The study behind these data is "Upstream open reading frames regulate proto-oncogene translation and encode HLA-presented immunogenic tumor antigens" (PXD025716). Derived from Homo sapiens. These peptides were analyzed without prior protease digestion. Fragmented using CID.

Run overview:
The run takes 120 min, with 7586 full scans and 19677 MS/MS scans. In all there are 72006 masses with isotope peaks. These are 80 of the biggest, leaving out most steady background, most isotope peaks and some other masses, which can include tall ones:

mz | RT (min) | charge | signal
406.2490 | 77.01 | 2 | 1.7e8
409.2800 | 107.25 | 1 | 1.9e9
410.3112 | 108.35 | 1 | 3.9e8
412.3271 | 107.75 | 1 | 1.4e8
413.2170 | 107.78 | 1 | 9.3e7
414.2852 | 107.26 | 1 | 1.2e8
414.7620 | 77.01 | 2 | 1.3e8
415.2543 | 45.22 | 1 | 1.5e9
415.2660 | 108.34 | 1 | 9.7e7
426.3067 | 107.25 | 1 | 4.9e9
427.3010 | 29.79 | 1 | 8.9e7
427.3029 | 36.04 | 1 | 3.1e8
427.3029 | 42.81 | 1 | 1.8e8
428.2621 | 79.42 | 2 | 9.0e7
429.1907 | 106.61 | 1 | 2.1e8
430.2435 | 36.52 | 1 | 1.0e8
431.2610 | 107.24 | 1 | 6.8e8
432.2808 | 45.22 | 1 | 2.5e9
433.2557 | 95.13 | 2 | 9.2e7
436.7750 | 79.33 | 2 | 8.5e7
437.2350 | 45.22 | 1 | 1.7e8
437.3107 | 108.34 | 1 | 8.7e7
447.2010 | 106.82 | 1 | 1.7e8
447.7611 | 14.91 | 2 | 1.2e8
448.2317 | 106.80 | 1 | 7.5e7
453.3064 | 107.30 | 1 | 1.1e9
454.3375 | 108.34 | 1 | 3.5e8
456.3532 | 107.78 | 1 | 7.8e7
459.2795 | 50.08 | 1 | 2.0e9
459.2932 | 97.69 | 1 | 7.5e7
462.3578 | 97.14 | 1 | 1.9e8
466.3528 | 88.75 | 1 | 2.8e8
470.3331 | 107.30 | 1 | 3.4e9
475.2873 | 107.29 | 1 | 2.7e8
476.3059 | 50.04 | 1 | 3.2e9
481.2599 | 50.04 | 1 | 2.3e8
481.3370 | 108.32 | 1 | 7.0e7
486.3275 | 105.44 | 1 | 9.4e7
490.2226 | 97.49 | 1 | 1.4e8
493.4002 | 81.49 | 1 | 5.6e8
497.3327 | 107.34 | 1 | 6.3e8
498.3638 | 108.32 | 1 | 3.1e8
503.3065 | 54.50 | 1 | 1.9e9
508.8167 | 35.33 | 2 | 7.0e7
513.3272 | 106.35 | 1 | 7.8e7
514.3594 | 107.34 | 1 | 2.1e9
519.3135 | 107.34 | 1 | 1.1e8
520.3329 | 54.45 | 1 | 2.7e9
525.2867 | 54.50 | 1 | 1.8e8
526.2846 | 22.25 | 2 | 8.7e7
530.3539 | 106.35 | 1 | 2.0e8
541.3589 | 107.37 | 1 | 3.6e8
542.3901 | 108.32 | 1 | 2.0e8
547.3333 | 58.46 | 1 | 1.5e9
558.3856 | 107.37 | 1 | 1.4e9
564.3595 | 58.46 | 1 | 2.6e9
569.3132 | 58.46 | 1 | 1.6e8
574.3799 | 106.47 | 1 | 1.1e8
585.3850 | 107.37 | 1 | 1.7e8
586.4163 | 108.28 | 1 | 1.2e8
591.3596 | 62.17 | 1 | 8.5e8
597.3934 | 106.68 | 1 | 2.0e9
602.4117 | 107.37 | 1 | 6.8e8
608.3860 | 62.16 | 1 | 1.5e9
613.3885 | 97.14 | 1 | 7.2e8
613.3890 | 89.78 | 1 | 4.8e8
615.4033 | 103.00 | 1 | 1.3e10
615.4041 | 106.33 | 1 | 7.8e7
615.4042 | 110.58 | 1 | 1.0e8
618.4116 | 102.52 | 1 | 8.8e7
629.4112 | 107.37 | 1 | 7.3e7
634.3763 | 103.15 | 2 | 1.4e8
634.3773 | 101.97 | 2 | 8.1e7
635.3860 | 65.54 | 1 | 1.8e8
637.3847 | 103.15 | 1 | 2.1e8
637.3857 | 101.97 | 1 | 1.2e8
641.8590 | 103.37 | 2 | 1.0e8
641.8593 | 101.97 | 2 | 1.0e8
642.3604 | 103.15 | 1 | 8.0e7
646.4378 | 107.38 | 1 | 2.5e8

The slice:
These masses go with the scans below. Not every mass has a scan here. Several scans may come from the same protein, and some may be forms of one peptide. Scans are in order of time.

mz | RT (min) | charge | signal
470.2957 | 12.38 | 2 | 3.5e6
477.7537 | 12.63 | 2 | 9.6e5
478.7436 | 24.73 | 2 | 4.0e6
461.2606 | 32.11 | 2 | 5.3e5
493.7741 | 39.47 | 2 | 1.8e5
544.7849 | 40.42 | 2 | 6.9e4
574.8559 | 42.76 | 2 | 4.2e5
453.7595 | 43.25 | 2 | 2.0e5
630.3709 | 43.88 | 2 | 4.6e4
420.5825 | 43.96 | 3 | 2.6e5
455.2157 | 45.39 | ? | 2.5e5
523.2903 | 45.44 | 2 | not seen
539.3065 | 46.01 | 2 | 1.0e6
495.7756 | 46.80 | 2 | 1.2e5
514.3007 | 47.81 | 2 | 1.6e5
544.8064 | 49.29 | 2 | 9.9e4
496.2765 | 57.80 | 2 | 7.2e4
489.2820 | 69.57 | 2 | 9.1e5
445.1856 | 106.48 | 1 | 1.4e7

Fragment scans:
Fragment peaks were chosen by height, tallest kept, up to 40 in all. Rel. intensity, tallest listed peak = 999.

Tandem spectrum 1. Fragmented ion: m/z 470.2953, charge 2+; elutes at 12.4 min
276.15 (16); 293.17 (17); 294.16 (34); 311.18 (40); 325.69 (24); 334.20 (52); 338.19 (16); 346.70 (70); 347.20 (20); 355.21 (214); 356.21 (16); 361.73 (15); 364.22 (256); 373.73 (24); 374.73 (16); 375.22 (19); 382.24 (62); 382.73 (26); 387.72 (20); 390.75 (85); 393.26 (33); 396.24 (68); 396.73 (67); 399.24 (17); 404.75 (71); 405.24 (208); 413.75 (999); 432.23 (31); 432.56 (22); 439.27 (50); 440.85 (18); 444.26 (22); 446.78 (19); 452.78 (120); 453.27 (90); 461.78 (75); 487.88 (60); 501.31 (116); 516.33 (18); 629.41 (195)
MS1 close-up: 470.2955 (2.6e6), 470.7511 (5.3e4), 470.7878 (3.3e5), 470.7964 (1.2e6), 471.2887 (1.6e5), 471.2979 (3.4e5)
Interpretation: GPRKGGRVI
Match probability: 99%
From: Leydig cell tumor 10 kDa protein homolog (C19orf53, Q9UNZ5)
Assigned peaks: 293.17 -> b3-H2O | 294.16 -> b3-NH3 | 311.18 -> b3 | 346.70 -> b7-NH3²⁺ | 355.21 -> b7²⁺ | 393.26 -> y7²⁺ | 396.24 -> b8-NH3²⁺ | 399.24 -> RKGG internal | 404.75 -> b8²⁺ | 439.27 -> b4 | 461.78 -> precursor-NH3²⁺ | 501.31 -> y5 | 629.41 -> y6

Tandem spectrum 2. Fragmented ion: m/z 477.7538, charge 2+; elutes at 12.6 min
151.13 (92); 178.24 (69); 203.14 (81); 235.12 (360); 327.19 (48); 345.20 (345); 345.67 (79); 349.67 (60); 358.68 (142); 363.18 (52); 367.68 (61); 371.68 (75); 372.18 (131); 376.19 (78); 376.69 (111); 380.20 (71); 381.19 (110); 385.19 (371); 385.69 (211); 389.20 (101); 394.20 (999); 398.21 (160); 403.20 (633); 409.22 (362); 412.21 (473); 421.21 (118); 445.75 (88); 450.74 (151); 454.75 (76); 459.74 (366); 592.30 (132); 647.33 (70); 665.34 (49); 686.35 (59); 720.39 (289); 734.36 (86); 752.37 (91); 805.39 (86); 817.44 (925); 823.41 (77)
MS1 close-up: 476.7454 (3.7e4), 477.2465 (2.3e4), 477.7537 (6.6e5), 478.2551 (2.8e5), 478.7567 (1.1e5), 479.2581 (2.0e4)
Interpretation: HPKGGSTSAL
Match probability: 99%
From: BLOC-3 complex member HPS4 (HPS4, Q9NQG7)
Assigned peaks: 203.14 -> y2 | 235.12 -> b2 | 345.20 -> b3-H2O | 367.68 -> b8-H2O²⁺ | 376.69 -> b8²⁺ | 409.22 -> y9²⁺ | 412.21 -> b9²⁺ | 592.30 -> y7 | 647.33 -> b7-H2O | 665.34 -> b7 | 720.39 -> y8 | 734.36 -> b8-H2O | 752.37 -> b8 | 805.39 -> b9-H2O | 817.44 -> y9 | 823.41 -> b9

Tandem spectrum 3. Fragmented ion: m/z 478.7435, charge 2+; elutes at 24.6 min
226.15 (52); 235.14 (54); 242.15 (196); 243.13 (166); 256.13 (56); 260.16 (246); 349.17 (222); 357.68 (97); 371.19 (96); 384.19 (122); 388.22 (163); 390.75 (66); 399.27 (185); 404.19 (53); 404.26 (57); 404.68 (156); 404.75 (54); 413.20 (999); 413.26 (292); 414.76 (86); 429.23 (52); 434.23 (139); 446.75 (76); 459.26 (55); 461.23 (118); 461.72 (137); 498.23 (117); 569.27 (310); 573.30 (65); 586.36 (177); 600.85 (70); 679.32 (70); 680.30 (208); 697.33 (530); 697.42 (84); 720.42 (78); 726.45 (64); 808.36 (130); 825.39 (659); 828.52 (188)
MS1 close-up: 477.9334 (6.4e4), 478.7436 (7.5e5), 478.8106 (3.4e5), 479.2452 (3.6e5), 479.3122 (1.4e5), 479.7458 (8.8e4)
Interpretation: SPAQNAQQL
Match probability: 99%
From: Engulfment and cell motility protein 1 (ELMO1, Q92556)
Assigned peaks: 242.15 -> y2-H2O | 243.13 -> y2-NH3 | 256.13 -> b3 | 260.16 -> y2 | 371.19 -> y3-NH3 | 384.19 -> b4 | 388.22 -> y3 | 459.26 -> y4 | 498.23 -> b5 | 569.27 -> b6 | 573.30 -> y5 | 679.32 -> b7-H2O | 680.30 -> b7-NH3 | 697.33 -> b7 | 808.36 -> b8-NH3 | 825.39 -> b8

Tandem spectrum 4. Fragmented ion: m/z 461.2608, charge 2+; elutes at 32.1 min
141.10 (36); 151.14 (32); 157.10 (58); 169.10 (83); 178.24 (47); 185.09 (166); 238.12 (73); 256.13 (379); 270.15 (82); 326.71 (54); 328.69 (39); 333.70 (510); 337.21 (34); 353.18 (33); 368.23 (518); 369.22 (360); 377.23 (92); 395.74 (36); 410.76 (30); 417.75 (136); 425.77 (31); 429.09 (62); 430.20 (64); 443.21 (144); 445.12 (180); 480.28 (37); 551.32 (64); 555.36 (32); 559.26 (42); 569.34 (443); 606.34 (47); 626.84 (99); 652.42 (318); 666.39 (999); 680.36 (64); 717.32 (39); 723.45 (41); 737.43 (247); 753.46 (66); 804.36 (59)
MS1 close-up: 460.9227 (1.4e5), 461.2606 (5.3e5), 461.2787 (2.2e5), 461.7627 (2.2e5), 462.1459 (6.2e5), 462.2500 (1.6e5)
Interpretation: SPAPPRPSL
Match probability: 99%
From: Interleukin-11 receptor subunit alpha (IL11RA, Q14626)
Assigned peaks: 141.10 -> PA-CO internal | 157.10 -> a2 | 169.10 -> PA internal | 185.09 -> b2 | 238.12 -> b3-H2O | 256.13 -> b3 | 333.70 -> y6²⁺ | 353.18 -> b4 | 369.22 -> y7²⁺ | 417.75 -> y8²⁺ | 569.34 -> y5 | 606.34 -> b6 | 666.39 -> y6 | 737.43 -> y7

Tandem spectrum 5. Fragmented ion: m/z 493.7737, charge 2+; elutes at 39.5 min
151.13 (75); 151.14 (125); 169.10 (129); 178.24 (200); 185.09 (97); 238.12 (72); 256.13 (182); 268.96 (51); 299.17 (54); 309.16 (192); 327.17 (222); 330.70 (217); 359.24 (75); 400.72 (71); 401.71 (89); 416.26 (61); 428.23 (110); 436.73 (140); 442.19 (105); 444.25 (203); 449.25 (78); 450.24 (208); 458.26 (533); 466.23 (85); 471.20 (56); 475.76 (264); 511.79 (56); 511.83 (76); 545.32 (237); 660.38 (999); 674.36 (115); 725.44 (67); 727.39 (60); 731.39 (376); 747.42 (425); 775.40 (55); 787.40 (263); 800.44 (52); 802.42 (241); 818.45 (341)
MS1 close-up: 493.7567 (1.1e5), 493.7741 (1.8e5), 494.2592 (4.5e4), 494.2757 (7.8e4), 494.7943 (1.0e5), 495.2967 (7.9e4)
Interpretation: APASPFRQL
Match probability: 99%
From: Complement component 1 Q subcomponent-binding protein, mitochondrial (C1QBP, Q07021)
Assigned peaks: 169.10 -> b2 | 185.09 -> SP internal | 238.12 -> PAS-H2O internal | 256.13 -> PAS internal | 299.17 -> a4 | 309.16 -> b4-H2O | 327.17 -> b4 | 330.70 -> y5²⁺ | 400.72 -> y7-H2O²⁺ | 416.26 -> y3 | 428.23 -> b8²⁺ | 449.25 -> y8-H2O²⁺ | 458.26 -> y8²⁺ | 545.32 -> y4-H2O | 660.38 -> y5 | 727.39 -> b7 | 747.42 -> y6 | 800.44 -> y7-H2O | 818.45 -> y7

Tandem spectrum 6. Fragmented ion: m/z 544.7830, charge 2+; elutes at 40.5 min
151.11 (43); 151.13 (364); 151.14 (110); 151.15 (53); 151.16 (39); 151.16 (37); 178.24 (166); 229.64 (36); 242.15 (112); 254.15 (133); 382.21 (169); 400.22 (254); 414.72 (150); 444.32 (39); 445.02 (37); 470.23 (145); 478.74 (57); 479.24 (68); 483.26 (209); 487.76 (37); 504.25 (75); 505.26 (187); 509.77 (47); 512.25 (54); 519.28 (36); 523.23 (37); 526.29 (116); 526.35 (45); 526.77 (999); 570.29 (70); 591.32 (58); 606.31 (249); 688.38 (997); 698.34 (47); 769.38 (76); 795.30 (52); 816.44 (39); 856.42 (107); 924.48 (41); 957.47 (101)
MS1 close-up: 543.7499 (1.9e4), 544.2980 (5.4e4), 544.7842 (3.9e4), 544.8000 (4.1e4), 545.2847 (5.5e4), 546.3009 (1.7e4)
Interpretation: APSNLSQASTL
Match probability: 99%
From: E3 ubiquitin-protein ligase HUWE1 (HUWE1, Q7Z6Z7)
Assigned peaks: 483.26 -> b5 | 519.28 -> y5 | 570.29 -> b6 | 606.31 -> y6 | 698.34 -> b7 | 769.38 -> b8 | 856.42 -> b9 | 957.47 -> b10
Likely interfering peptide: GTLQPPFTAR/2 at m/z 544.30, with 400.22 -> b4 | 591.32 -> y5 | 688.38 -> y6 | 816.44 -> y7

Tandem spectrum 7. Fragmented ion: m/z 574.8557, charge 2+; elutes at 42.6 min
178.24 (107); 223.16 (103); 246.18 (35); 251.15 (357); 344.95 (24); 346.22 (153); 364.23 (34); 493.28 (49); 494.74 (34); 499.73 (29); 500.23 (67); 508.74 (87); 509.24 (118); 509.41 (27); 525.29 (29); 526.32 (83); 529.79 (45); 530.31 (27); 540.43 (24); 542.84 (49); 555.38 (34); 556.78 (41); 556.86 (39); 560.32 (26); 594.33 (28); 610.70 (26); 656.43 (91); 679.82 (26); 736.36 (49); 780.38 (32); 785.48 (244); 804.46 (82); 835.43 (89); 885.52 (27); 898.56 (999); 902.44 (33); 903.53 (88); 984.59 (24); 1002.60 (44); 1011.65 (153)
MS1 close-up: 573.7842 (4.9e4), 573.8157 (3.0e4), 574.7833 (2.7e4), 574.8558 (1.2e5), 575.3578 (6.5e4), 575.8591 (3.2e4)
Interpretation: HLLETPLVVK
Match probability: 99%
From: Protein ELYS (AHCTF1, Q8WYP5)
Assigned peaks: 223.16 -> a2 | 246.18 -> y2 | 251.15 -> b2 | 346.22 -> b3-H2O | 364.23 -> b3 | 493.28 -> b4 | 555.38 -> y5 | 594.33 -> b5 | 656.43 -> y6 | 785.48 -> y7 | 804.46 -> b7 | 885.52 -> b8-H2O | 898.56 -> y8 | 903.53 -> b8 | 984.59 -> b9-H2O | 1002.60 -> b9 | 1011.65 -> y9

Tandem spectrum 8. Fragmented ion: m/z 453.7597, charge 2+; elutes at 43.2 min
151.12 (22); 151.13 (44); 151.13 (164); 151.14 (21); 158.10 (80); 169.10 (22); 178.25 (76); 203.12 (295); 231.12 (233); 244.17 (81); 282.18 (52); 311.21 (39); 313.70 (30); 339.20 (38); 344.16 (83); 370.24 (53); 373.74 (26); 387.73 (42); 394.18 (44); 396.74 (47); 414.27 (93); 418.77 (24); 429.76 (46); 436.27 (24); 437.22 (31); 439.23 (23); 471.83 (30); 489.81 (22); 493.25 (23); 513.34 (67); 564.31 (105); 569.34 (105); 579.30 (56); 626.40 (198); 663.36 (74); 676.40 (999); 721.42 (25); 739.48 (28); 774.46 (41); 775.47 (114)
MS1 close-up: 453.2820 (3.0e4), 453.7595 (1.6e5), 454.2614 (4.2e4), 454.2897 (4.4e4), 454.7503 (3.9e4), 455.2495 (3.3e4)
Interpretation: MVYVGIPK
Match probability: 99%
From: Lysine-specific demethylase 3A (KDM3A, Q9Y4C1)
Assigned peaks: 203.12 -> a2 | 231.12 -> b2 | 244.17 -> y2 | 394.18 -> b3 | 414.27 -> y4 | 493.25 -> b4 | 513.34 -> y5 | 663.36 -> b6 | 676.40 -> y6 | 775.47 -> y7

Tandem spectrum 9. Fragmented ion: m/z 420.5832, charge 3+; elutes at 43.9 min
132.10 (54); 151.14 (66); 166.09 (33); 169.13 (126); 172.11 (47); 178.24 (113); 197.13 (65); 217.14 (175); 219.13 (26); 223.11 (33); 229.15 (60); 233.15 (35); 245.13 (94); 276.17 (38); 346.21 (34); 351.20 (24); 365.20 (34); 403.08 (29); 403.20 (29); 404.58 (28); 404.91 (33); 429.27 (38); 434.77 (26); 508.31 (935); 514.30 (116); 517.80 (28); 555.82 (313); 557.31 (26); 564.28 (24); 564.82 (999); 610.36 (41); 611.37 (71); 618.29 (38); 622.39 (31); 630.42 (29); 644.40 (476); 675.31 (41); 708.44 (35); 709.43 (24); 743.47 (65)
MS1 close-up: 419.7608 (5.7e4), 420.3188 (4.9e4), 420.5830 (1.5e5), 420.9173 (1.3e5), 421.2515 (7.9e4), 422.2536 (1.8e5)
Interpretation: KPFEQVKGITL
Match probability: 99%
From: Long-chain-fatty-acid--CoA ligase 1 (ACSL1, P33121)
Assigned peaks: 132.10 -> y1 | 233.15 -> y2 | 365.20 -> b6²⁺ | 514.30 -> b9²⁺ | 517.80 -> y9²⁺ | 555.82 -> b10-H2O²⁺ | 557.31 -> y10-H2O²⁺ | 564.82 -> b10²⁺ | 630.42 -> y6

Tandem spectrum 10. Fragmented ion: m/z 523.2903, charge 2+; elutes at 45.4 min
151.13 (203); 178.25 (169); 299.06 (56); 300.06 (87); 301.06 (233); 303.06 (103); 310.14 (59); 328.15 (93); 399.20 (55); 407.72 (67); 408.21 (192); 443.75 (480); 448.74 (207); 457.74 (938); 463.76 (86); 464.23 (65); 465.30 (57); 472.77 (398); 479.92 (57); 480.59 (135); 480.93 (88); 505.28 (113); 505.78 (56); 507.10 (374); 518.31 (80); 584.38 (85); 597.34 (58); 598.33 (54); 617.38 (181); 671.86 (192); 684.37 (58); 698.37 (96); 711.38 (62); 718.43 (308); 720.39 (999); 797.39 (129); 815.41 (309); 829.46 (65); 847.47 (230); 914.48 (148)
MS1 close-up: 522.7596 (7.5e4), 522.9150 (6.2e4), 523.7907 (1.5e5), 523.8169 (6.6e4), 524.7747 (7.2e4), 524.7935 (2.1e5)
Interpretation: TPETVRMVL
Match probability: 99%
From: Inositol monophosphatase 1 (IMPA1, P29218)
Assigned peaks: 310.14 -> b3-H2O | 328.15 -> b3 | 399.20 -> b7-H2O²⁺ | 408.21 -> b7²⁺ | 448.74 -> b8-H2O²⁺ | 457.74 -> b8²⁺ | 463.76 -> y8-H2O²⁺ | 472.77 -> y8²⁺ | 518.31 -> y4 | 617.38 -> y5 | 684.37 -> b6 | 718.43 -> y6 | 797.39 -> b7-H2O | 815.41 -> b7 | 829.46 -> y7-H2O | 847.47 -> y7 | 914.48 -> b8

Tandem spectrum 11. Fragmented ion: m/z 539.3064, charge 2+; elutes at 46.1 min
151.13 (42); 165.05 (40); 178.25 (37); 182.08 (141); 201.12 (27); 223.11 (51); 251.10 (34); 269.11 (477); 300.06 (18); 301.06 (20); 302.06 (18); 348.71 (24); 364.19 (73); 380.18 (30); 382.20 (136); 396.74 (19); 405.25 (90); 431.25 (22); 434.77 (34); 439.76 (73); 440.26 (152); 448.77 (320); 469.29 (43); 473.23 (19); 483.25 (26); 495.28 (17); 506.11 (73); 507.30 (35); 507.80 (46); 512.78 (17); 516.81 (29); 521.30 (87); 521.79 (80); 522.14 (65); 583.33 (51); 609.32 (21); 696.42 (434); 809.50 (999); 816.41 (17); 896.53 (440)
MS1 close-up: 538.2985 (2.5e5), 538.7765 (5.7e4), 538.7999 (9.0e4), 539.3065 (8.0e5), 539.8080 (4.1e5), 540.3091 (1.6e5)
Interpretation: RLAQNILSY
Match probability: 85%
Close rivals: LQRANLLSY, probability 15%
More than one sequence is compatible with the scan.
From: BAG family molecular chaperone regulator 5 (BAG5, Q9UL15)
Assigned peaks for the leading candidate: 182.08 -> y1 | 201.12 -> LS internal | 251.10 -> y2-H2O | 269.11 -> y2 | 348.71 -> b6²⁺ | 364.19 -> y3-H2O | 382.20 -> y3 | 396.74 -> b7-NH3²⁺ | 405.25 -> b7²⁺ | 439.76 -> b8-H2O²⁺ | 440.26 -> b8-NH3²⁺ | 448.77 -> b8²⁺ | 469.29 -> b4 | 495.28 -> y4 | 583.33 -> b5 | 609.32 -> y5 | 696.42 -> b6 | 809.50 -> b7 | 896.53 -> b8

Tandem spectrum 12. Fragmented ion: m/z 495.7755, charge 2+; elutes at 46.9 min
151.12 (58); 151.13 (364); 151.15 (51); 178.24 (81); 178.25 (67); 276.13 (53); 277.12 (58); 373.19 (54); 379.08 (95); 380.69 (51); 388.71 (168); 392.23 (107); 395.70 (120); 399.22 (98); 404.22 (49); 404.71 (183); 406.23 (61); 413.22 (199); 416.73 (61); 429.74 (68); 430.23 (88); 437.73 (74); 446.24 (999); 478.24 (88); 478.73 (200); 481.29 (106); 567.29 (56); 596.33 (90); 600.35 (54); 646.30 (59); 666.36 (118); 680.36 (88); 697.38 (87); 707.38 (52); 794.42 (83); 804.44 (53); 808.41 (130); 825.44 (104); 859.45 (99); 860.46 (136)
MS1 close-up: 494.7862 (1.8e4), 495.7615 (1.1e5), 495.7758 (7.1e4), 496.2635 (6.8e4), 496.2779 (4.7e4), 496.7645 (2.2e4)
Interpretation: VPQFKQML
Match probability: 99%
From: Protein DOP1B (DOP1B, Q9Y3R5)
Assigned peaks: 373.19 -> y3-H2O | 430.23 -> b7²⁺ | 437.73 -> y7-NH3²⁺ | 446.24 -> y7²⁺ | 600.35 -> b5 | 666.36 -> y5 | 794.42 -> y6 | 859.45 -> b7
Likely interfering peptide: WPRGVTQF/2 at m/z 495.76, with 596.33 -> b5 | 697.38 -> b6 | 707.38 -> y6 | 804.44 -> y7 | 825.44 -> b7

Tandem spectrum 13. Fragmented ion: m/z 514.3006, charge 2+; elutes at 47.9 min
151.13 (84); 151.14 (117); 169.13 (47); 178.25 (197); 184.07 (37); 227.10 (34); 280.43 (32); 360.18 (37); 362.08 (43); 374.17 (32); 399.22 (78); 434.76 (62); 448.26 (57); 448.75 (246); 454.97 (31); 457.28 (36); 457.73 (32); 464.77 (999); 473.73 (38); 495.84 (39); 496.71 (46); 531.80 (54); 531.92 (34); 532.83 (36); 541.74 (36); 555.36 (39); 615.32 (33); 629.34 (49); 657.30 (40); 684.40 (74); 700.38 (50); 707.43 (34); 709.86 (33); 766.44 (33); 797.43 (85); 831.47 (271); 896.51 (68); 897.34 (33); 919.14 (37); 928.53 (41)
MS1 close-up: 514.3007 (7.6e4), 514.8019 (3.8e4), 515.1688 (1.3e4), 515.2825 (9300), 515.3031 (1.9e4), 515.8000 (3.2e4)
Interpretation: VPFERPAVI
Match probability: 99%
From: Zinc finger protein Helios (IKZF2, Q9UKS7)
Assigned peaks: 169.13 -> a2 | 374.17 -> PFE internal | 399.22 -> b7²⁺ | 448.75 -> b8²⁺ | 464.77 -> y8²⁺ | 555.36 -> y5 | 629.34 -> b5 | 684.40 -> y6 | 797.43 -> b7 | 831.47 -> y7 | 896.51 -> b8 | 928.53 -> y8

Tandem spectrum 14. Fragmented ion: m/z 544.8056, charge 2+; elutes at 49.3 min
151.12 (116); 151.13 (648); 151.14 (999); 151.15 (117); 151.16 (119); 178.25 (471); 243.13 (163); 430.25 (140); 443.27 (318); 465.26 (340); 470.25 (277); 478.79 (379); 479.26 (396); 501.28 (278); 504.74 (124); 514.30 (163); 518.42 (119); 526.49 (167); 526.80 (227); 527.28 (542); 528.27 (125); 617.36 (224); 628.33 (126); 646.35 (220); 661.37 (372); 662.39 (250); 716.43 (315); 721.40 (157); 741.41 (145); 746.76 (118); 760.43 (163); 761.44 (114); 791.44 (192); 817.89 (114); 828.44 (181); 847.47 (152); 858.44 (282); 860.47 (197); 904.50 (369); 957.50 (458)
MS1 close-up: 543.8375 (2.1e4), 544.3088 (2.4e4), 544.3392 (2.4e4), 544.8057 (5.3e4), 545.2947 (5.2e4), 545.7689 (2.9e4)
Interpretation: SPLETKMAVL
Match probability: 90%
From: DNA-dependent protein kinase catalytic subunit (PRKDC, P78527)
Assigned peaks: 470.25 -> b9-H2O²⁺ | 479.26 -> b9²⁺ | 528.27 -> b5 | 662.39 -> y6 | 791.44 -> y7 | 858.44 -> b8 | 957.50 -> b9

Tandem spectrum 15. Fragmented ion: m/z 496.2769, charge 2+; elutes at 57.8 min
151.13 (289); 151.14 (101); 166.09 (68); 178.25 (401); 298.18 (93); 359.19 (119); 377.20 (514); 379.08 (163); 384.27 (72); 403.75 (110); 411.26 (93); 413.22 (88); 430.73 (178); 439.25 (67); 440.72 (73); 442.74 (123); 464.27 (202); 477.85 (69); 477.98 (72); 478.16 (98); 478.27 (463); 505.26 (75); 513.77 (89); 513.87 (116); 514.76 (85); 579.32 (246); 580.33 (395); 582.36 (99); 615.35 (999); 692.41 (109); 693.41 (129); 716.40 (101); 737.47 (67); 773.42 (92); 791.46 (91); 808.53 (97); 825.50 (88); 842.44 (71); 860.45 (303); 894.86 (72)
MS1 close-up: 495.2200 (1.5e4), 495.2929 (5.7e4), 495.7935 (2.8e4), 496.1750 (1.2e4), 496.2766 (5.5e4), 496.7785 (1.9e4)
Interpretation: LPIYQTGSL
Match probability: 99%
From: BLOC-2 complex member HPS3 (HPS3, Q969F9)
Assigned peaks: 359.19 -> y4-H2O | 377.20 -> y4 | 505.26 -> y5 | 615.35 -> b5 | 716.40 -> b6 | 773.42 -> b7 | 842.44 -> b8-H2O | 860.45 -> b8
Likely interfering peptide: SPLIGRISF/2 at m/z 495.29, with 166.09 -> y1 | 298.18 -> b3 | 411.26 -> b4 | 579.32 -> y5 | 692.41 -> y6 | 737.47 -> b7

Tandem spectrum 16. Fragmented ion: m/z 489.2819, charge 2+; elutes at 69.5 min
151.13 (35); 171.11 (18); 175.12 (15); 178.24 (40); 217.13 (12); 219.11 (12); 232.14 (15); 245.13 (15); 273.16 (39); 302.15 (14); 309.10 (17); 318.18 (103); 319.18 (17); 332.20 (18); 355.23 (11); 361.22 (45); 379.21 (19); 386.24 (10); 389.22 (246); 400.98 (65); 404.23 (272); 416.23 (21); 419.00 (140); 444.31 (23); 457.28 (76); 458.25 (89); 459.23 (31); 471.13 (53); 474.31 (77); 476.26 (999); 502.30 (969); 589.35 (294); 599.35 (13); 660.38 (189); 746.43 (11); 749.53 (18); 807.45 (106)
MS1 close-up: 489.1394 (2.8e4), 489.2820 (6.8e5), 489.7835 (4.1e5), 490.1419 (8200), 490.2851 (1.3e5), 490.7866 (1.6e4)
Interpretation: GLFALPFGR
Match probability: 99%
From: E3 ubiquitin-protein ligase TRIP12 (TRIP12, Q14669)
Assigned peaks: 171.11 -> b2 | 175.12 -> y1 | 217.13 -> PF-CO internal | 219.11 -> FA internal | 232.14 -> y2 | 245.13 -> PF internal | 302.15 -> PFG internal | 318.18 -> b3 | 332.20 -> LFA internal | 361.22 -> a4 | 379.21 -> y3 | 389.22 -> b4 | 404.23 -> y7²⁺ | 458.25 -> y4-H2O | 459.23 -> y4-NH3 | 474.31 -> a5 | 476.26 -> y4 | 502.30 -> b5 | 589.35 -> y5 | 599.35 -> b6 | 660.38 -> y6 | 746.43 -> b7 | 807.45 -> y7

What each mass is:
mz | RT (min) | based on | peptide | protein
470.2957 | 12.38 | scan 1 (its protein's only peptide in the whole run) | GPRKGGRVI | C19orf53 (rests on one peptide)
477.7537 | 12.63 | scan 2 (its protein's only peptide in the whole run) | HPKGGSTSAL | HPS4 (rests on one peptide)
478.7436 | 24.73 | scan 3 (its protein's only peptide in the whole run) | SPAQNAQQL | ELMO1 (rests on one peptide)
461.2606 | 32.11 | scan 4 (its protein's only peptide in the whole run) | SPAPPRPSL | IL11RA (rests on one peptide)
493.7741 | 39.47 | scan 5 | APASPFRQL | C1QBP
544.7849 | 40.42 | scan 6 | APSNLSQASTL | HUWE1
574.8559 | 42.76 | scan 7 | HLLETPLVVK | AHCTF1
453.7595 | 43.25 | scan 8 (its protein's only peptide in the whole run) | MVYVGIPK | KDM3A (rests on one peptide)
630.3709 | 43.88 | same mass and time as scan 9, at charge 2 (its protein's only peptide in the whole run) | KPFEQVKGITL | ACSL1 (rests on one peptide)
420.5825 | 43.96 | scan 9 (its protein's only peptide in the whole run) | KPFEQVKGITL | ACSL1 (rests on one peptide)
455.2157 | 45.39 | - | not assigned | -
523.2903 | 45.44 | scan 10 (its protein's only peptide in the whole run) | TPETVRMVL | IMPA1 (rests on one peptide)
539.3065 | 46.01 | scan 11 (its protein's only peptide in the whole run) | RLAQNILSY | BAG5 (rests on one peptide)
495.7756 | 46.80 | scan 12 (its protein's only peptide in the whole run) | VPQFKQML | DOP1B (rests on one peptide)
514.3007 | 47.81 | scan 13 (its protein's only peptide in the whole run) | VPFERPAVI | IKZF2 (rests on one peptide)
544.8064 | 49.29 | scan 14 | SPLETKMAVL | PRKDC
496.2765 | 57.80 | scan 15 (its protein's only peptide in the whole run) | LPIYQTGSL | HPS3 (rests on one peptide)
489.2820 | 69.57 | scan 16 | GLFALPFGR | TRIP12
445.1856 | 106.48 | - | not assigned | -